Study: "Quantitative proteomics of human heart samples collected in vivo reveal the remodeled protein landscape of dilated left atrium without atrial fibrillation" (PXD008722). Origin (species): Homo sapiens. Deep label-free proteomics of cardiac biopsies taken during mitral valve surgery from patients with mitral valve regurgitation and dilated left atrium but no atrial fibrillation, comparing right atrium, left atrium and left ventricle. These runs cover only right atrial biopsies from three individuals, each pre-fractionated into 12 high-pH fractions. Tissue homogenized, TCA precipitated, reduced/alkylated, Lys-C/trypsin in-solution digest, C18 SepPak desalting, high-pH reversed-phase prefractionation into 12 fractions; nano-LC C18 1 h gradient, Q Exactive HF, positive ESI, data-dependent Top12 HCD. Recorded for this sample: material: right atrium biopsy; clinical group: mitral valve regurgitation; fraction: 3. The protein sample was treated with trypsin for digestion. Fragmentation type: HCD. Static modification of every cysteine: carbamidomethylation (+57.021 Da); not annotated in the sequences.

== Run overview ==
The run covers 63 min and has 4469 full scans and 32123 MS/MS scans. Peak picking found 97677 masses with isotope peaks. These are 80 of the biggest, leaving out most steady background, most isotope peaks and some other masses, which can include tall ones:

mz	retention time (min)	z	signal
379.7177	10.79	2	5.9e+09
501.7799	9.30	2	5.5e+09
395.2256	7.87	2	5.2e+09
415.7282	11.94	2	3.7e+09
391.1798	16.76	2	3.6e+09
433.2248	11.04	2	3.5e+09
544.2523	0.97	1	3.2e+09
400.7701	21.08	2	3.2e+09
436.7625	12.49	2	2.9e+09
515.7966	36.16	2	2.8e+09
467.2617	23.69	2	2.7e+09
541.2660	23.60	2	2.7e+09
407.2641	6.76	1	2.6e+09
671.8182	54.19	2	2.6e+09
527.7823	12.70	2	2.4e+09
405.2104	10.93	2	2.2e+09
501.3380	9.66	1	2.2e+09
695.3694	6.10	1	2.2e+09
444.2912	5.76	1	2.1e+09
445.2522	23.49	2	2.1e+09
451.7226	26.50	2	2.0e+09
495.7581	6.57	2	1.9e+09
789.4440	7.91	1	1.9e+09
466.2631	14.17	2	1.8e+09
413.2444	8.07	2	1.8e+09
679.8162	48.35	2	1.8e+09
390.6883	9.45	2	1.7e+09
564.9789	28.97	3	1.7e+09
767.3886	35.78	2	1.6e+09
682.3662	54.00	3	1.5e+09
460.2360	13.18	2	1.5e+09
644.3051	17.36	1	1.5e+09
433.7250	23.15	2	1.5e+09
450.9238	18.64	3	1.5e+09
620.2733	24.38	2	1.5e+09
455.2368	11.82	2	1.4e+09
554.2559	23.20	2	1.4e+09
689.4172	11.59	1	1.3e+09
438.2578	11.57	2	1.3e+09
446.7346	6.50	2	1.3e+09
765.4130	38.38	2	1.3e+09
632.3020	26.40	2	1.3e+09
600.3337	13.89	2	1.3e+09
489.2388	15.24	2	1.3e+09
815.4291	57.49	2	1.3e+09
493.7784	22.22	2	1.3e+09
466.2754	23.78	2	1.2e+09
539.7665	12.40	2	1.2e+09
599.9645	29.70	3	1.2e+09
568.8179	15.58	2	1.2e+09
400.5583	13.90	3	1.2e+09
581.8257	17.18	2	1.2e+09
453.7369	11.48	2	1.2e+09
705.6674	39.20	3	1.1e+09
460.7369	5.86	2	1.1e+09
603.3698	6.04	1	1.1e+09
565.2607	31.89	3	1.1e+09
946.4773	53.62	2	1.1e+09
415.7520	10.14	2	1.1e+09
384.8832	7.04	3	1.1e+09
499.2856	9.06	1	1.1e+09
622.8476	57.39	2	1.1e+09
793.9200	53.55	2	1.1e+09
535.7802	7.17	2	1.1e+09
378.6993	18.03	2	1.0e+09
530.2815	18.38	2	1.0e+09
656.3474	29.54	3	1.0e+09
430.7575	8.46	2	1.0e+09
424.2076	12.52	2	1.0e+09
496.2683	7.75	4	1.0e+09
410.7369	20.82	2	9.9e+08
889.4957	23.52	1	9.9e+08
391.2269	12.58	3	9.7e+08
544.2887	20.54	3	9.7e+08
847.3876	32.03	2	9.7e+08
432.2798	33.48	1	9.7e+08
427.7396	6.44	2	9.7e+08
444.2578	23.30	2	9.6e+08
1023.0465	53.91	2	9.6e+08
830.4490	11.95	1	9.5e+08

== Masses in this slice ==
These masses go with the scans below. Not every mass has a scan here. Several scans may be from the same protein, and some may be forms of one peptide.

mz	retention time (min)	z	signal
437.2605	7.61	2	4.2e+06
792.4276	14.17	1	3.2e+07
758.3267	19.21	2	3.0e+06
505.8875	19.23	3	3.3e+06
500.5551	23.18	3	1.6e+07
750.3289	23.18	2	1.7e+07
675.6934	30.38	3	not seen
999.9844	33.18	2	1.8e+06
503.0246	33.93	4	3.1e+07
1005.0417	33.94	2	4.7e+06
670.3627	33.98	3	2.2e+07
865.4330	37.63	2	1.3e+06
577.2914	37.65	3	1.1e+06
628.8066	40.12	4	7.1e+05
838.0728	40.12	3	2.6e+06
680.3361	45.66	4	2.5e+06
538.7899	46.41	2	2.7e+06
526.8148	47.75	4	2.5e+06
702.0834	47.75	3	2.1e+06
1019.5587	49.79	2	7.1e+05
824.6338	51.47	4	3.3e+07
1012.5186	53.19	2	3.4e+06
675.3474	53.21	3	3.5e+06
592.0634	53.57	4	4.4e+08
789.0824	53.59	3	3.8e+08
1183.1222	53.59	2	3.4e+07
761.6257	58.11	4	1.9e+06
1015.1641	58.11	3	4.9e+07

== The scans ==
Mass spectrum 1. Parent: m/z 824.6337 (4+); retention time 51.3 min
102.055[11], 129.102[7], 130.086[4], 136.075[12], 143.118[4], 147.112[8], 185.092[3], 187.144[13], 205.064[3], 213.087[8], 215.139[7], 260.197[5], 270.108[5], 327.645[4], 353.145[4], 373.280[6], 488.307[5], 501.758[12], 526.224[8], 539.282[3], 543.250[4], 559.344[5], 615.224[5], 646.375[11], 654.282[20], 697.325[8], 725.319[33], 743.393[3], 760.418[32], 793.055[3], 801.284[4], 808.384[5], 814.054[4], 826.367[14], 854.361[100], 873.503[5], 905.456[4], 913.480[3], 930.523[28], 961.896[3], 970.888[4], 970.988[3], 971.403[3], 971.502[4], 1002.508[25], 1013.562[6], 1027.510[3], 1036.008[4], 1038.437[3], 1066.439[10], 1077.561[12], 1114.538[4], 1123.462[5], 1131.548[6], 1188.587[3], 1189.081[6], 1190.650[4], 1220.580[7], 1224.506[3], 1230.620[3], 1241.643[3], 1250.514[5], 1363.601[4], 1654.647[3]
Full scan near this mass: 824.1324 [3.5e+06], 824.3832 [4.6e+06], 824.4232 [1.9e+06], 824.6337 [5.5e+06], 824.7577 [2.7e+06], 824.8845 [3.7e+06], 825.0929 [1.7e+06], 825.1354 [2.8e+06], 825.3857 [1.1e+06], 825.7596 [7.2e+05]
Call: QREEQAEPDGTEDADKSAYLMGLNSADLLK via the M+1 peak
Probability correct: 0.90
Ions assigned:
102.055: immonium E
129.102: y1-H2O
130.086: y1-NH3
136.075: immonium Y
147.112: y1
185.092: internal-PD-CO
187.144: y3^2
213.087: internal-PD
260.197: y2
270.108: internal-PDG
327.645: b5-NH3^2
373.280: y3
488.307: y4
526.224: b4-NH3
543.250: b4
559.344: y5
615.224: internal-PDGTED
646.375: y6
654.282: b5-NH3
725.319: b6-NH3
743.393: y7-NH3
760.418: y7
854.361: b7-NH3
873.503: y8
930.523: y9
1027.510: y19^2
1066.439: b9-NH3
1123.462: b10-NH3
1224.506: b11-NH3
1654.647: b15-NH3

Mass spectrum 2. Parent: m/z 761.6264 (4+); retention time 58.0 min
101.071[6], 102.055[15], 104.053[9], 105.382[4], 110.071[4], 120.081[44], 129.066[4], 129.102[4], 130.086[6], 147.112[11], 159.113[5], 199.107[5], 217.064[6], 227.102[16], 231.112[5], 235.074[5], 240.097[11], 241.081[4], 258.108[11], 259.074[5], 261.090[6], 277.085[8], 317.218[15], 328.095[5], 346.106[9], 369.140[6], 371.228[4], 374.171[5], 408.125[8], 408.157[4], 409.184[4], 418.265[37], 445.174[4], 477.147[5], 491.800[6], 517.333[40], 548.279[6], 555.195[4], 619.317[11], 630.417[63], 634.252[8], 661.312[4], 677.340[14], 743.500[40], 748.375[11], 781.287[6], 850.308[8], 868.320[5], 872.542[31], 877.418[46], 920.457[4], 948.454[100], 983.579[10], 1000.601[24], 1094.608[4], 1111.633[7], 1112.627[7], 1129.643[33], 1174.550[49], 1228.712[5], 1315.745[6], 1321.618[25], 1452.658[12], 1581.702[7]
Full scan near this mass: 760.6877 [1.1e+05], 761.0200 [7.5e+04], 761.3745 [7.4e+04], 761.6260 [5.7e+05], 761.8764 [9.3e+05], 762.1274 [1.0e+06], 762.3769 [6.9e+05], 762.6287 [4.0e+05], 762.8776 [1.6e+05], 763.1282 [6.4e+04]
Call: [Gln->pyro-Glu]-QFAPIHAEAPEFMEM[Oxidation]SVEQEILVTGIK
Probability correct: 0.95
Ions assigned:
101.071: immonium Q
102.055: immonium E
104.053: immonium M
110.071: immonium H
120.081: immonium F
129.102: y1-H2O
130.086: y1-NH3
147.112: y1
159.113: y3^2
199.107: internal-PE-CO
217.064: internal-M[Oxidation]S-H2O
227.102: internal-PE
231.112: a2
235.074: internal-M[Oxidation]S
240.097: internal-EQ-H2O
258.108: internal-EQ
259.074: internal-EM[Oxidation]-H2O
261.090: internal-ME
277.085: internal-EM[Oxidation]
317.218: y3
371.228: internal-LVTG
374.171: internal-PEF
408.125: internal-MEM[Oxidation]
408.157: internal-EFM
409.184: b4-H2O
418.265: y4
491.800: y9-H2O^2
517.333: y5
548.279: internal-PIHAE
555.195: internal-FMEM[Oxidation]
619.317: internal-PIHAEA
630.417: y6
634.252: internal-PEFME
661.312: b12^2
677.340: b6
743.500: y7
748.375: b7
781.287: internal-PEFMEM[Oxidation]
872.542: y8
877.418: b8
920.457: a9
948.454: b9
983.579: y9-NH3
1000.601: y9
1111.633: y10-H2O
1112.627: y10-NH3
1129.643: y10
1174.550: b11
1228.712: y11
1315.745: y12
1321.618: b12
1452.658: b13
1581.702: b14

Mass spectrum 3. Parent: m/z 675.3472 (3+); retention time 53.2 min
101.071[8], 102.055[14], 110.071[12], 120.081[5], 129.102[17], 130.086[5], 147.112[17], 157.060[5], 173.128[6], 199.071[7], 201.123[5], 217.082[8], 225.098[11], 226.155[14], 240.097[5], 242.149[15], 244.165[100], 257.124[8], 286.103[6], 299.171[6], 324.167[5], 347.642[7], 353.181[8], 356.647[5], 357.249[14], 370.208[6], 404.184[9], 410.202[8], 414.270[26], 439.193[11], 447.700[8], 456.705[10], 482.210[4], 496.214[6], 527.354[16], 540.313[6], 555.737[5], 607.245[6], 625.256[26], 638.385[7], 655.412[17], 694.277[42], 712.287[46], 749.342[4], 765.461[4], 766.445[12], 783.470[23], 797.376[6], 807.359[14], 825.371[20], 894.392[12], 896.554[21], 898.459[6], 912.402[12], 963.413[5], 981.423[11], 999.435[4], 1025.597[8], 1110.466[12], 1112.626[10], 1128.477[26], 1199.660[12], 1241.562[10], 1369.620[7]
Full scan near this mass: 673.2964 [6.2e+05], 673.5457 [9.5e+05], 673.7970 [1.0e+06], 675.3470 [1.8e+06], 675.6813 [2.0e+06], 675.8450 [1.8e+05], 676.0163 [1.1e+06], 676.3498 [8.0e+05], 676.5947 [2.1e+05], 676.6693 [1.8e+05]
Call: HSVDGESLSSELQQLGLPK
Probability correct: 0.99
Ions assigned:
101.071: immonium Q
102.055: immonium E
110.071: immonium H
129.102: y1-H2O
130.086: y1-NH3
147.112: y1
173.128: internal-SL-CO
199.071: internal-ES-H2O
201.123: internal-SL
217.082: internal-ES
225.098: b2
226.155: y2-H2O
242.149: internal-LQ
244.165: y2
257.124: internal-QQ
299.171: internal-QLG
324.167: b3
347.642: b7-H2O^2
356.647: b7^2
357.249: y3
370.208: internal-LQQ
404.184: b8-H2O^2
414.270: y4
439.193: b4
447.700: b9-H2O^2
456.705: b9^2
496.214: b5
527.354: y5
555.737: b11-H2O^2
607.245: b6-H2O
625.256: b6
638.385: y6-NH3
655.412: y6
694.277: b7-H2O
712.287: b7
749.342: b14^2
766.445: y7-NH3
783.470: y7
797.376: b15-NH3^2
807.359: b8-H2O
825.371: b8
894.392: b9-H2O
896.554: y8
912.402: b9
981.423: b10-H2O
999.435: b10
1025.597: y9
1110.466: b11-H2O
1112.626: y10
1128.477: b11
1199.660: y11
1241.562: b12
1369.620: b13

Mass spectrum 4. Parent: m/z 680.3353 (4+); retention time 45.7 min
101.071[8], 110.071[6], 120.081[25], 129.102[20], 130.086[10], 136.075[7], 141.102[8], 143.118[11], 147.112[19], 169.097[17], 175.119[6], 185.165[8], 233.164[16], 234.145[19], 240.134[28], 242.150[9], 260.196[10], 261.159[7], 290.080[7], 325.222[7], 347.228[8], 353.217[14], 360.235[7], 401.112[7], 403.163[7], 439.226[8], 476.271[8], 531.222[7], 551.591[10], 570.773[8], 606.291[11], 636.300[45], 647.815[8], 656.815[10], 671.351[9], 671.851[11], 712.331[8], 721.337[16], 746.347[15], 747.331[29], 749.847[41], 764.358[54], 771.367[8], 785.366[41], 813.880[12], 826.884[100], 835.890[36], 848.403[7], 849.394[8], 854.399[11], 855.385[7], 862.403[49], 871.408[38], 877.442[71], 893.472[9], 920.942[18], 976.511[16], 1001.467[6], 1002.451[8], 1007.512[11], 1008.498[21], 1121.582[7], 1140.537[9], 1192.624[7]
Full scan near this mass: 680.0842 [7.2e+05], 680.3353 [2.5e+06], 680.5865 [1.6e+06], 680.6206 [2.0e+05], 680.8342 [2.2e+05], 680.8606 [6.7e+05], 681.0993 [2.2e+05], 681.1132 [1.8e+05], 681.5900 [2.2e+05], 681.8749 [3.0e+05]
Call: FIEDVRNHEATEGATAVLQCELSK via the M+1 peak
Probability correct: 0.99
Ions assigned:
101.071: immonium Q
110.071: immonium H
120.081: immonium F
129.102: y1-H2O
130.086: y1-NH3
147.112: y1
233.164: a2
234.145: y2
242.150: internal-LQ
261.159: b2
290.080: internal-CE
347.228: y3
403.163: internal-CEL
439.226: y7^2
476.271: y4
531.222: internal-LQCE
570.773: b9^2
606.291: b10^2
636.300: y5
647.815: b11-H2O^2
656.815: b11^2
712.331: b12-H2O^2
721.337: b12^2
746.347: y6-H2O
747.331: y6-NH3
749.847: b13^2
764.358: y6
785.366: b14^2
826.884: b15-H2O^2
835.890: b15^2
862.403: b16-H2O^2
871.408: b16^2
877.442: y7
920.942: b17^2
976.511: y8
1140.537: b9

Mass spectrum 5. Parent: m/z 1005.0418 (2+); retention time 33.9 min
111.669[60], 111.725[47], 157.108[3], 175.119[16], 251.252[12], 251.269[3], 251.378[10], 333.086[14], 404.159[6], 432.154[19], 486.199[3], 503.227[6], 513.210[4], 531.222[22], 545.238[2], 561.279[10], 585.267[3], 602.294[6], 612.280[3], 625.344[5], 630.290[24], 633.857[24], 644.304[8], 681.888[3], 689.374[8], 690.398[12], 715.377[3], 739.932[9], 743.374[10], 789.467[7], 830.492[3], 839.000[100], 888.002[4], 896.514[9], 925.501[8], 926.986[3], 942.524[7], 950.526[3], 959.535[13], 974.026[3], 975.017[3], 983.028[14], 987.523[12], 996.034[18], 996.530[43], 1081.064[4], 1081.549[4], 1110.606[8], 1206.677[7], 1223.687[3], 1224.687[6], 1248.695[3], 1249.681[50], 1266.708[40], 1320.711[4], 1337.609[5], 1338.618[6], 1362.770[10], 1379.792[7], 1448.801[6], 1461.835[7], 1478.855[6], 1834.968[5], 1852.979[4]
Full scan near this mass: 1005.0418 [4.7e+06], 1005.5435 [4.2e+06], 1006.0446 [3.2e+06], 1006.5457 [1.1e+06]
Call: GCDVVVIPAGVPRKPGMTR
Probability correct: 0.99
Ions assigned:
157.108: y1-H2O
175.119: y1
333.086: b3
404.159: a4
432.154: b4
503.227: a5
513.210: b5-H2O
531.222: b5
561.279: y5
602.294: a6
612.280: b6-H2O
625.344: y12-NH3^2
630.290: b6
633.857: y12^2
681.888: y13-NH3^2
689.374: y6
690.398: y13^2
715.377: a7
739.932: y14^2
743.374: b7
789.467: y15^2
830.492: y16-NH3^2
839.000: y16^2
888.002: y17-NH3^2
896.514: y17^2
925.501: y8-NH3
942.524: y8
996.034: parent-H2O^2
996.530: parent-NH3^2
1248.695: y12-H2O
1249.681: y12-NH3
1266.708: y12
1320.711: b13
1362.770: y13-NH3
1379.792: y13
1448.801: b14
1461.835: y14-NH3
1478.855: y14
1834.968: b18

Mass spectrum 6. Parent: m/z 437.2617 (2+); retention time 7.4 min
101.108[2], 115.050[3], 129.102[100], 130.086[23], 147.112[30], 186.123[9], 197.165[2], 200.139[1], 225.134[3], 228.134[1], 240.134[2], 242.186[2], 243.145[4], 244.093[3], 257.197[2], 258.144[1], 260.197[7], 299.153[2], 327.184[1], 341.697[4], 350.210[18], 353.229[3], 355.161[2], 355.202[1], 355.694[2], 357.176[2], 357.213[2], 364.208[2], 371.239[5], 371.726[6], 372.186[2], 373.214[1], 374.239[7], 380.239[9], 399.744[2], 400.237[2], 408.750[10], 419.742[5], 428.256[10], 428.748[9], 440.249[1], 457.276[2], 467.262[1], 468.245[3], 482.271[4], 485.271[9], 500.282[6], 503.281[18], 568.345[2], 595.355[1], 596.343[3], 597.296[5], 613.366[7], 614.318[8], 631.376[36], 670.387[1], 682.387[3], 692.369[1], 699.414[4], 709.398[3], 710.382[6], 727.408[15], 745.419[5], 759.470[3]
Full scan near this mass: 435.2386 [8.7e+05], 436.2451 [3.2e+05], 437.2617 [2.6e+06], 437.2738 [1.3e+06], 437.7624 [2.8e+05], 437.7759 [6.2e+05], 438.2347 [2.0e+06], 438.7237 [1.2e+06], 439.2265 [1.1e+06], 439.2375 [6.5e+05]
Call: NKLLSGNK
Probability correct: 0.45
Also possible: TLRENLK (0.25)
More than one peptide fits the precursor and some of the fragments.
Ions assigned for the leading candidate:
101.108: immonium K
129.102: y1-H2O
130.086: y1-NH3
147.112: y1
225.134: b2-H2O
240.134: internal-LSG-H2O
242.186: internal-KL
243.145: b2
258.144: internal-LSG
355.202: b7-H2O^2
355.694: b7-NH3^2
364.208: b7^2
371.726: y7-NH3^2
372.186: internal-LSGN
380.239: y7^2
428.256: parent-H2O^2
428.748: parent-NH3^2
500.282: y5-H2O
595.355: b6-H2O
596.343: b6-NH3
613.366: b6
631.376: y6
699.414: a7
709.398: b7-H2O
710.382: b7-NH3
727.408: b7
759.470: y7

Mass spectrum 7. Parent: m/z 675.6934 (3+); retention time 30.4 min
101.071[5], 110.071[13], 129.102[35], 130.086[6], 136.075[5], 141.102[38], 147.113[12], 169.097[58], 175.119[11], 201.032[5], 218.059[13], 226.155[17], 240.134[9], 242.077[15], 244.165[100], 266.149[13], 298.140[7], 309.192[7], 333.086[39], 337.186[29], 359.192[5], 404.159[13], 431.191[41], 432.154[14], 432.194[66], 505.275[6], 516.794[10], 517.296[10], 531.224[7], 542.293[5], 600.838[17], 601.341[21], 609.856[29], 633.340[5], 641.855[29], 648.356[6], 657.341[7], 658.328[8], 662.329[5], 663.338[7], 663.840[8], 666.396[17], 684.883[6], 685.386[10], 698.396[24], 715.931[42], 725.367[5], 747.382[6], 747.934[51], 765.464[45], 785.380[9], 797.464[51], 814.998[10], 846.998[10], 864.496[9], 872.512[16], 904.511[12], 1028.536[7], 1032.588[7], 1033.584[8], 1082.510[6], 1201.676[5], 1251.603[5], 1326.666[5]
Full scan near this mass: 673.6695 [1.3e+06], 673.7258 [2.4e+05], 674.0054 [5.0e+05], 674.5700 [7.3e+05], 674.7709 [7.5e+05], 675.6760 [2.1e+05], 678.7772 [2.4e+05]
Call: GCDVVVIPAGVPRKPGM[Oxidation]TR
Probability correct: 0.20
Also possible: GCDVVVIPAGVPRKP[Oxidation]GMTR (0.15)
The site of the modification is ambiguous.
Ions assigned for the leading candidate:
175.119: y1
218.059: b2
333.086: b3
404.159: a4
432.154: b4
531.224: b5
609.856: y12-CH4SO^2
633.340: y12-NH3^2
641.855: y12^2
666.396: y13-CH4SO^2
698.396: y13^2
715.931: y14-CH4SO^2
725.367: b7-H2O
747.934: y14^2
765.464: y15-CH4SO^2
797.464: y15^2
814.998: y16-CH4SO^2
846.998: y16^2
872.512: y17-CH4SO^2
904.511: y17^2

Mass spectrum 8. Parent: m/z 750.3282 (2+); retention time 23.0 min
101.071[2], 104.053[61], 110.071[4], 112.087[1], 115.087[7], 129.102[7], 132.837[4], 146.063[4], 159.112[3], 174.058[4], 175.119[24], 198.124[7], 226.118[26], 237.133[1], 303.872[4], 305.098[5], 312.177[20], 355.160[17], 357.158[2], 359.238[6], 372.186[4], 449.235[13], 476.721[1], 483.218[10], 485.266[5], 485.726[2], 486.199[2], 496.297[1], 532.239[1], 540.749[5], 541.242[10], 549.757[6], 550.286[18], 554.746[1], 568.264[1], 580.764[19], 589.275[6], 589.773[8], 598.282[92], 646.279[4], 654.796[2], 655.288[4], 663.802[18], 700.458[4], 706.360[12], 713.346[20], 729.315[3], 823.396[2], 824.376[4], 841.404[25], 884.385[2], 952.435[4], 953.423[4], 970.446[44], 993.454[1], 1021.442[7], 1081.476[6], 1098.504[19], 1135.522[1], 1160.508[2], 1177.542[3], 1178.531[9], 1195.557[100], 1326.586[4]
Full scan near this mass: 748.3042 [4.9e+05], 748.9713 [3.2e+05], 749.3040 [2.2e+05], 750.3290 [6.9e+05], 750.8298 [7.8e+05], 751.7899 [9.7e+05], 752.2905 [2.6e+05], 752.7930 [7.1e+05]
Call: [Acetyl]-MMPQEQYTHHR
Probability correct: 0.99
Ions assigned:
101.071: immonium Q
104.053: immonium M
110.071: immonium H
112.087: immonium R-NH3
146.063: a1
174.058: b1
175.119: y1
198.124: internal-PQ-CO
226.118: internal-PQ
305.098: b2
312.177: y2
355.160: internal-PQE
357.158: internal-MPQ
449.235: y3
476.721: y7-H2O^2
483.218: internal-PQEQ
485.726: y7^2
486.199: internal-MPQE
540.749: y8-H2O^2
541.242: y8-NH3^2
549.757: y8^2
550.286: y4
589.275: y9-H2O^2
589.773: y9-NH3^2
598.282: y9^2
646.279: internal-PQEQY
654.796: y10-H2O^2
655.288: y10-NH3^2
663.802: y10^2
713.346: y5
823.396: y6-H2O
824.376: y6-NH3
841.404: y6
952.435: y7-H2O
953.423: y7-NH3
970.446: y7
1081.476: y8-NH3
1098.504: y8
1177.542: y9-H2O
1178.531: y9-NH3
1195.557: y9
1326.586: y10

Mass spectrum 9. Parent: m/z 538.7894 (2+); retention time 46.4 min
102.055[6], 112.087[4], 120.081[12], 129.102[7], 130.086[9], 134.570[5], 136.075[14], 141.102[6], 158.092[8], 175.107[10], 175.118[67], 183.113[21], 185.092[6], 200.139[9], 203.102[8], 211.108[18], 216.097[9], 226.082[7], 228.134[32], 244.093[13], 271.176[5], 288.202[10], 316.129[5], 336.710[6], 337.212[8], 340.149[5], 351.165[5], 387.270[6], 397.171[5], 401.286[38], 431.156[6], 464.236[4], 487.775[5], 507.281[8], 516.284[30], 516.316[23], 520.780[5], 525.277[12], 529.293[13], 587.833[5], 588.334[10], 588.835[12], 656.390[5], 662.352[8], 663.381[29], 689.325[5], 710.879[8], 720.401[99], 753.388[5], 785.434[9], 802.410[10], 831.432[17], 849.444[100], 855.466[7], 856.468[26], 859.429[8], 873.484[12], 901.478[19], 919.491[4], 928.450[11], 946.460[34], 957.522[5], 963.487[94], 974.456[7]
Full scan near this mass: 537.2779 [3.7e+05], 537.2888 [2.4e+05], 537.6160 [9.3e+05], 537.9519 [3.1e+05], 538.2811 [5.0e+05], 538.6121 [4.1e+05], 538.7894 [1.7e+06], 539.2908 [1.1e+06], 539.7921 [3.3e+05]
Call: INEGFDLLR
Probability correct: 0.99
Ions assigned:
102.055: immonium E
112.087: immonium R-NH3
120.081: immonium F
158.092: y1-NH3
175.118: y1
200.139: a2
211.108: b2-NH3
216.097: internal-NE-CO
226.082: internal-NE-H2O
228.134: b2
244.093: internal-NE
271.176: y2-NH3
288.202: y2
340.149: b3-NH3
397.171: b4-NH3
401.286: y3
516.316: y4
663.381: y5
720.401: y6
831.432: y7-H2O
849.444: y7
946.460: y8-NH3
963.487: y8

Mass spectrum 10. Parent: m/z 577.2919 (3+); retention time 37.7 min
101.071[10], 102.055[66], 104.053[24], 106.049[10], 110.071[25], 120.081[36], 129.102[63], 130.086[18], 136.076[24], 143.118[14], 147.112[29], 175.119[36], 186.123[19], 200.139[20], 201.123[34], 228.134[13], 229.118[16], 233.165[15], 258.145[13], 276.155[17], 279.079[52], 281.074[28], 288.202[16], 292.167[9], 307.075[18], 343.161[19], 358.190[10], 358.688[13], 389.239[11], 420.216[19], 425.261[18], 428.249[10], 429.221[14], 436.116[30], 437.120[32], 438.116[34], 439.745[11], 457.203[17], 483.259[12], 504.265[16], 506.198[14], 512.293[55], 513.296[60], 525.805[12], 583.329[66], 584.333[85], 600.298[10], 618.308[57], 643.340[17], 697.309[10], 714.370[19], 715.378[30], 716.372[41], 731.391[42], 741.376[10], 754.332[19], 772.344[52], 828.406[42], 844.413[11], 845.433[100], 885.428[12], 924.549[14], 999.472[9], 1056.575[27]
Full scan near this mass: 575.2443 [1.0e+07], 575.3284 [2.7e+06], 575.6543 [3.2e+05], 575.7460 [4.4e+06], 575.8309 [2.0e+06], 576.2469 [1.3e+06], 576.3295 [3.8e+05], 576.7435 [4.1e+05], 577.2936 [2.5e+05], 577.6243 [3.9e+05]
Call: GKLEDGDGINLNDIEK
Probability correct: 0.99
Ions assigned:
102.055: immonium E
129.102: y1-H2O
130.086: y1-NH3
147.112: y1
186.123: b2
258.145: y2-H2O
276.155: y2
343.161: internal-LND
389.239: y3
428.249: b4
457.203: internal-NLND
504.265: y4
600.298: b6
618.308: y5
697.309: b7-H2O
714.370: y6-NH3
731.391: y6
754.332: b8-H2O
772.344: b8
828.406: y7-NH3
845.433: y7
885.428: b9
999.472: b10

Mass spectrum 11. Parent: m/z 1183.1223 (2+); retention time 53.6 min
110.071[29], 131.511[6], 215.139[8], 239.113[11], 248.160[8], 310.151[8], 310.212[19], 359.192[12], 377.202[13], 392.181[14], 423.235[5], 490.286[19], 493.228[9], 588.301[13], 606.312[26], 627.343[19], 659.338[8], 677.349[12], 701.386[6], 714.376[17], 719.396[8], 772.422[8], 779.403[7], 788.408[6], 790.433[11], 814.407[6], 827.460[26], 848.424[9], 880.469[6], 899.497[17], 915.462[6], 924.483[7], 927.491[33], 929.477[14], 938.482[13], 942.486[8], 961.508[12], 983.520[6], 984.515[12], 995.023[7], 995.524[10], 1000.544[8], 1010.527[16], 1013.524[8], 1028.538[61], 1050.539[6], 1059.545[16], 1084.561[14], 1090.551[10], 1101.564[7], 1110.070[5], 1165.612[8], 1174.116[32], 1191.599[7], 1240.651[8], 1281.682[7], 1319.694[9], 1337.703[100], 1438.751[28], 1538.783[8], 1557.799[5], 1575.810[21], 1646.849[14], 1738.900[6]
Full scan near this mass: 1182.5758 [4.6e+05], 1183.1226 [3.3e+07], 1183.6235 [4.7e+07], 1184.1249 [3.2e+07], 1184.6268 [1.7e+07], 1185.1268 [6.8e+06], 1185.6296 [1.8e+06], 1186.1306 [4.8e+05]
Call: LTLYDIAHTPGVAADLSHIETK
Probability correct: 0.99
Ions assigned:
110.071: immonium H
215.139: b2
239.113: internal-HT
248.160: y2
310.151: internal-AHT
310.212: b3-H2O
359.192: y3-H2O
377.202: y3
392.181: internal-LYD
423.235: internal-IAHT
490.286: y4
493.228: internal-TLYD
588.301: b5-H2O
606.312: b5
627.343: y5
701.386: b6-H2O
714.376: y6
719.396: b6
772.422: b7-H2O
779.403: y15-H2O^2
788.408: y15^2
790.433: b7
827.460: y7
880.469: y17^2
899.497: a8
924.483: y8-H2O
927.491: b8
929.477: b18-H2O^2
938.482: b18^2
942.486: y8
995.023: b19^2
995.524: b19^2 iso1
1000.544: a9
1010.527: b9-H2O
1013.524: y9
1028.538: b9
1050.539: b20-H2O^2
1059.545: b20^2
1084.561: y10
1110.070: b21^2
1165.612: y11-H2O
1174.116: parent-H2O^2
1240.651: y12
1281.682: b12
1319.694: y13-H2O
1337.703: y13
1438.751: y14
1538.783: b15
1557.799: y15-H2O
1575.810: y15
1646.849: y16
1738.900: b17

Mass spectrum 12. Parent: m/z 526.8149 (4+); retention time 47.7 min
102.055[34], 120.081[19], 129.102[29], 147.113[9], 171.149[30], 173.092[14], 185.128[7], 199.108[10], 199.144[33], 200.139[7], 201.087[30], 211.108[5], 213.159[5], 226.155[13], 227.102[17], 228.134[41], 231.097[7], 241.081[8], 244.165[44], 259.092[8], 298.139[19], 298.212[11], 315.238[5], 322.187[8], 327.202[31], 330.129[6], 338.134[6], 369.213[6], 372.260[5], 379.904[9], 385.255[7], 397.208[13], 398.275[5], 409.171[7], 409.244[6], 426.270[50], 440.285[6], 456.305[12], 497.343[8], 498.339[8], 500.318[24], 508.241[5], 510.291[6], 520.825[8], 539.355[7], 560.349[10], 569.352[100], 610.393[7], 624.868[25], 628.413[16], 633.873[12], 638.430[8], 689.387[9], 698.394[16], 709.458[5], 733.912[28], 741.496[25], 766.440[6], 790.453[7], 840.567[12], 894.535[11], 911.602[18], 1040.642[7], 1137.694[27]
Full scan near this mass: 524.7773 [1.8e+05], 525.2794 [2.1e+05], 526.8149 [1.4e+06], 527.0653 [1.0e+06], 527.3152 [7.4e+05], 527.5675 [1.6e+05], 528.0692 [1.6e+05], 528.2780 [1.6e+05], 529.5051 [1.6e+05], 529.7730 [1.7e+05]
Call: VVVQVLAEEPEAVLKGAKPK
Probability correct: 0.99
Ions assigned:
102.055: immonium E
129.102: y1-H2O
147.113: y1
171.149: a2
173.092: internal-AE-CO
185.128: internal-LA
199.108: internal-EP-CO
199.144: b2
200.139: internal-AK
201.087: internal-AE
213.159: internal-VL
226.155: y2-H2O
227.102: internal-EP
228.134: internal-VQ
231.097: internal-EE-CO
241.081: internal-EE-H2O
244.165: y2
259.092: internal-EE
298.139: internal-PEA
298.212: b3
327.202: internal-VVQ
330.129: internal-AEE
372.260: y3
379.904: y11^3
385.255: internal-KGAK
397.208: internal-PEAV
398.275: a4
409.244: b4-NH3
426.270: b4
440.285: internal-VQVL
456.305: y9^2
500.318: y5
510.291: internal-PEAVL
520.825: y10^2
560.349: y11-H2O^2
569.352: y11^2
624.868: y12-H2O^2
628.413: y6
633.873: y12^2
689.387: y13-H2O^2
698.394: y13^2
709.458: b7
733.912: y14^2
741.496: y7
790.453: y15^2
840.567: y8
911.602: y9
1040.642: y10
1137.694: y11

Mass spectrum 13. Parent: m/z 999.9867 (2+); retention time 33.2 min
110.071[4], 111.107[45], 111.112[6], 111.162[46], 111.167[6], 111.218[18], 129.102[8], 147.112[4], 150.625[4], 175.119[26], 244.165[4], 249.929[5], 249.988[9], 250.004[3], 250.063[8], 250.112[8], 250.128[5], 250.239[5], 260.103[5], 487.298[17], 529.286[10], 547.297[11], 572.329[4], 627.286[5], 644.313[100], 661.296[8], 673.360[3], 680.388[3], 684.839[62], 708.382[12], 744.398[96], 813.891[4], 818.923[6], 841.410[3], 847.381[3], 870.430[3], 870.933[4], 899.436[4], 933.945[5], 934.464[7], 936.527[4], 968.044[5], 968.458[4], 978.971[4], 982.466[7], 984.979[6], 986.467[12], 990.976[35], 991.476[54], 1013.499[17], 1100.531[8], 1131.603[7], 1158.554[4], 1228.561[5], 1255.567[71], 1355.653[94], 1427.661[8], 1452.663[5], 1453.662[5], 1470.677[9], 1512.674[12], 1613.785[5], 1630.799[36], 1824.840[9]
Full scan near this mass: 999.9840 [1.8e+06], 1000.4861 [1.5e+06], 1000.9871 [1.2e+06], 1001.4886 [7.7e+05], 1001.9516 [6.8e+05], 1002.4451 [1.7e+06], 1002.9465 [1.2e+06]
Call: GW[Oxidation]LRDPSASPGDAGEQAIR
Probability correct: 0.75
Ions assigned:
175.119: y1
260.103: b2
487.298: y4
529.286: b4
627.286: b5-NH3
644.313: b5
673.360: y6
744.398: y7
813.891: y16^2
841.410: y8-H2O
847.381: b17-H2O^2
870.430: y17^2
870.933: y17^2 iso1
899.436: b8
968.458: b9-H2O
986.467: b9
990.976: parent-H2O^2
991.476: parent-NH3^2
1013.499: y10
1100.531: y11
1255.567: b12
1355.653: y14
1452.663: y15-H2O
1453.662: y15-NH3
1470.677: y15
1512.674: b15
1824.840: b18

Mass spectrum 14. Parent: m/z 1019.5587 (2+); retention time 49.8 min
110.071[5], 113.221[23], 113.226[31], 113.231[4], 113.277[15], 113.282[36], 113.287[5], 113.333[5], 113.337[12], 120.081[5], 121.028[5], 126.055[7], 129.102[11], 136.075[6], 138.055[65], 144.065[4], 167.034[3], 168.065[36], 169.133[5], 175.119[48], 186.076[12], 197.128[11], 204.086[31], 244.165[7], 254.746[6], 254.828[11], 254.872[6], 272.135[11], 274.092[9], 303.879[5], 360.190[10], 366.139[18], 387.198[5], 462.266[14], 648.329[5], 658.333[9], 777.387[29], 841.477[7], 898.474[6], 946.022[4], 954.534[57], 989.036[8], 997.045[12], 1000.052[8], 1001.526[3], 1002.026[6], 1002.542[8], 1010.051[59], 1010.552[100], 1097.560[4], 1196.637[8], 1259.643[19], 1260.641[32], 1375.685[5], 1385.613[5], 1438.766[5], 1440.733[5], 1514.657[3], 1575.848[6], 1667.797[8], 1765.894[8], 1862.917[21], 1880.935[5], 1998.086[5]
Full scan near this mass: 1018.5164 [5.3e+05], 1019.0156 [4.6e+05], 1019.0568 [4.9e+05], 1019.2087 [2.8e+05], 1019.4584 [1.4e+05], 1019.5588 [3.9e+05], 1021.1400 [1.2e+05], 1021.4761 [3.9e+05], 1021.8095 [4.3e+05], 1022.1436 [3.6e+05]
Call: ETRLVLEVAQHLGESTVR via the M+1 peak
Probability correct: 0.99
Ions assigned:
110.071: immonium H
175.119: y1
387.198: b3
462.266: y4
648.329: y6
841.477: b7
898.474: y8
946.022: y17-NH3^2
954.534: y17^2
1010.051: parent-H2O^2
1010.552: parent-NH3^2
1097.560: y10
1196.637: y11
1438.766: y13
1575.848: b14

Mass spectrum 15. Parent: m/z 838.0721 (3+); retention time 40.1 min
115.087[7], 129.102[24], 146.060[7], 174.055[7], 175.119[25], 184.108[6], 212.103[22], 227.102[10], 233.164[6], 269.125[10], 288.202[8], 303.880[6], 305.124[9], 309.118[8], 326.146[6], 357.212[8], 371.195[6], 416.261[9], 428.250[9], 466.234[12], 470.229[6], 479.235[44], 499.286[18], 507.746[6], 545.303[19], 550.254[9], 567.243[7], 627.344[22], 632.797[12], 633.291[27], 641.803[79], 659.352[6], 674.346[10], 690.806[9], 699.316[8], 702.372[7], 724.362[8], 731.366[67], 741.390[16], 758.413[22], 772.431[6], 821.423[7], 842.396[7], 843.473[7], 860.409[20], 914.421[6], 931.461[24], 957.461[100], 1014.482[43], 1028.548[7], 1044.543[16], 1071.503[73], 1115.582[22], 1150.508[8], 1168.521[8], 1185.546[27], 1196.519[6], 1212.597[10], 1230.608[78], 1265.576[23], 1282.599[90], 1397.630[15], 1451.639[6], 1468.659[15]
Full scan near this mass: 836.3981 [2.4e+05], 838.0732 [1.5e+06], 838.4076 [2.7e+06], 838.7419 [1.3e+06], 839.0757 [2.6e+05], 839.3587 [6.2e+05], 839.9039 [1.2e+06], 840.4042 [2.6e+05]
Call: KIDAAQNW[Trp->Kynurenin]LADPNGGPEGEEQIR
Probability correct: 0.90
Ions assigned:
175.119: y1
184.108: internal-PN-CO
212.103: internal-PN
227.102: internal-PE
269.125: internal-PNG
288.202: y2
305.124: internal-NW[Trp->Kynurenin]
326.146: internal-PNGG
357.212: b3
371.195: b7^2
416.261: y3
428.250: b4
466.234: b8^2
470.229: y8-H2O^2
479.235: y8^2
499.286: b5
507.746: y9^2
545.303: y4
627.344: b6
632.797: y12-H2O^2
633.291: y12-NH3^2
641.803: y12^2
674.346: y5
690.806: y13-NH3^2
699.316: y13^2
724.362: b7-NH3
731.366: y6
741.390: b7
842.396: y7-H2O
860.409: y7
931.461: b8
957.461: y8
1014.482: y9
1044.543: b9
1071.503: y10
1115.582: b10
1168.521: y11-NH3
1185.546: y11
1212.597: b11-H2O
1230.608: b11
1265.576: y12-NH3
1282.599: y12
1397.630: y13
1451.639: y14-NH3
1468.659: y14

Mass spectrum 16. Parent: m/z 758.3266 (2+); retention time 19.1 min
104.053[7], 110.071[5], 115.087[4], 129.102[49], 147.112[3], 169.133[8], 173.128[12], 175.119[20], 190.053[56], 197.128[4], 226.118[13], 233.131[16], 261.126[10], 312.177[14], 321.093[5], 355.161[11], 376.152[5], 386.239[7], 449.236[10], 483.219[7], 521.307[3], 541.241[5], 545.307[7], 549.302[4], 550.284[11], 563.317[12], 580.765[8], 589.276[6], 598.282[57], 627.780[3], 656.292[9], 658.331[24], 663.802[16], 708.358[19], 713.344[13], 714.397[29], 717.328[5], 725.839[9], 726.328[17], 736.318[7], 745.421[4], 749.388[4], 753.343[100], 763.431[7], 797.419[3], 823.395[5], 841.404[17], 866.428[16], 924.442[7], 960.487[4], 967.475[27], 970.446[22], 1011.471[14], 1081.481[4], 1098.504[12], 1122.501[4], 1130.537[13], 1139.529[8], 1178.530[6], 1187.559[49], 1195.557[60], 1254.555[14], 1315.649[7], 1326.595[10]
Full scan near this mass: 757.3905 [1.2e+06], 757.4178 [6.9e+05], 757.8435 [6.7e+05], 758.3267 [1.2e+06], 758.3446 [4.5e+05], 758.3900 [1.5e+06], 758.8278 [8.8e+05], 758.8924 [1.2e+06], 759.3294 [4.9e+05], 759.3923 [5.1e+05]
Relative to scan 8, the neutral mass is about 16.00 Da heavier. Recurring here: scan 8's y5, y6, y7, y8, y9, y9^2, y10 and y10^2. Shifted by that mass: that scan's b1 to 190.053, b2 to 321.093.
Call: [Acetyl]-M[Oxidation]MPQEQYTHHR
Probability correct: 0.99
Ions assigned:
104.053: immonium M
110.071: immonium H
175.119: y1
190.053: b1
312.177: y2
321.093: b2
355.161: internal-PQE
449.236: y3
483.219: internal-PQEQ
541.241: y8-NH3^2
550.284: y4
589.276: y9-H2O^2
598.282: y9^2
663.802: y10^2
713.344: y5
726.328: parent-CH4SO^2
823.395: y6-H2O
841.404: y6
970.446: y7
1081.481: y8-NH3
1098.504: y8
1178.530: y9-NH3
1195.557: y9
1326.595: y10
Likely also present: SIKGYTLPPHCSR (2+, m/z 758.39): b4 386.239, b5 549.302, y5 656.292, y6 753.343, b7 763.431, y7 866.428, y8 967.475, y9 1130.537, y10 1187.559, y11 1315.649

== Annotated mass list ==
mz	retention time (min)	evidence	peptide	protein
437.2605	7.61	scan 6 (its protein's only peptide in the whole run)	NKLLSGNK (only a guess)	LUZP2, if the peptide is right (rests on one peptide)
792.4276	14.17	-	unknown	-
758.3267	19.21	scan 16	[Acetyl]-M[Oxidation]MPQEQYTHHR	SGCD (or a close relative)
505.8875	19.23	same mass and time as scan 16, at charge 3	[Acetyl]-M[Oxidation]MPQEQYTHHR	SGCD (or a close relative)
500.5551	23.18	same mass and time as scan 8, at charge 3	[Acetyl]-MMPQEQYTHHR	SGCD (or a close relative)
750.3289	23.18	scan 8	[Acetyl]-MMPQEQYTHHR	SGCD (or a close relative)
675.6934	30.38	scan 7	GCDVVVIPAGVPRKPGM[Oxidation]TR (only a guess)	MDH2, if the peptide is right
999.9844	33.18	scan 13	GW[Oxidation]LRDPSASPGDAGEQAIR (uncertain)	VCL, if the peptide is right
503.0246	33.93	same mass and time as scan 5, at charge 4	GCDVVVIPAGVPRKPGMTR	MDH2
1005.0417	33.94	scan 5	GCDVVVIPAGVPRKPGMTR	MDH2
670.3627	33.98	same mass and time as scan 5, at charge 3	GCDVVVIPAGVPRKPGMTR	MDH2
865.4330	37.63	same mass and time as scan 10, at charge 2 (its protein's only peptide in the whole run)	GKLEDGDGINLNDIEK	CTIF (rests on one peptide)
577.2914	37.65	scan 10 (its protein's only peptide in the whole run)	GKLEDGDGINLNDIEK	CTIF (rests on one peptide)
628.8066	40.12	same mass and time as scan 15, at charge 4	KIDAAQNW[Trp->Kynurenin]LADPNGGPEGEEQIR	VCL
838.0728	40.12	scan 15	KIDAAQNW[Trp->Kynurenin]LADPNGGPEGEEQIR	VCL
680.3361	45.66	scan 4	FIEDVRNHEATEGATAVLQCELSK via the M+1 peak	a variant or close relative of OBSCN
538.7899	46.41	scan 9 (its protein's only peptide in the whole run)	INEGFDLLR	ADH1C (rests on one peptide)
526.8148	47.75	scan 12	VVVQVLAEEPEAVLKGAKPK	FASN
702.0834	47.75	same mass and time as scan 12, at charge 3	VVVQVLAEEPEAVLKGAKPK	FASN
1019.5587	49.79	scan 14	ETRLVLEVAQHLGESTVR via the M+1 peak	ATP5F1B
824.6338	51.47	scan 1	QREEQAEPDGTEDADKSAYLMGLNSADLLK via the M+1 peak	MYH6
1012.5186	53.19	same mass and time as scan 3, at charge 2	HSVDGESLSSELQQLGLPK	COMMD4
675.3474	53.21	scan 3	HSVDGESLSSELQQLGLPK	COMMD4
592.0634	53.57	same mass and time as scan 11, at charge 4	LTLYDIAHTPGVAADLSHIETK	MDH2
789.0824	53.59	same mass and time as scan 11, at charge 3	LTLYDIAHTPGVAADLSHIETK	MDH2
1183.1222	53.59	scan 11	LTLYDIAHTPGVAADLSHIETK	MDH2
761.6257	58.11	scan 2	[Gln->pyro-Glu]-QFAPIHAEAPEFMEM[Oxidation]SVEQEILVTGIK	ATP5F1B
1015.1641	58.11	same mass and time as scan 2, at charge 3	[Gln->pyro-Glu]-QFAPIHAEAPEFMEM[Oxidation]SVEQEILVTGIK	ATP5F1B

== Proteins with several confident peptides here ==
- Scans 2 and 14: 2 peptides of ATP synthase F(1) complex subunit beta, mitochondrial (ATP5F1B, P06576). These scans cover residues 92-109 and 162-188 of its 529 residues.
- Scans 5 and 11: 2 peptides of Malate dehydrogenase, mitochondrial (MDH2, P40926). These scans cover residues 53-74 and 92-110 of its 338 residues. Scan 7 may belong here too.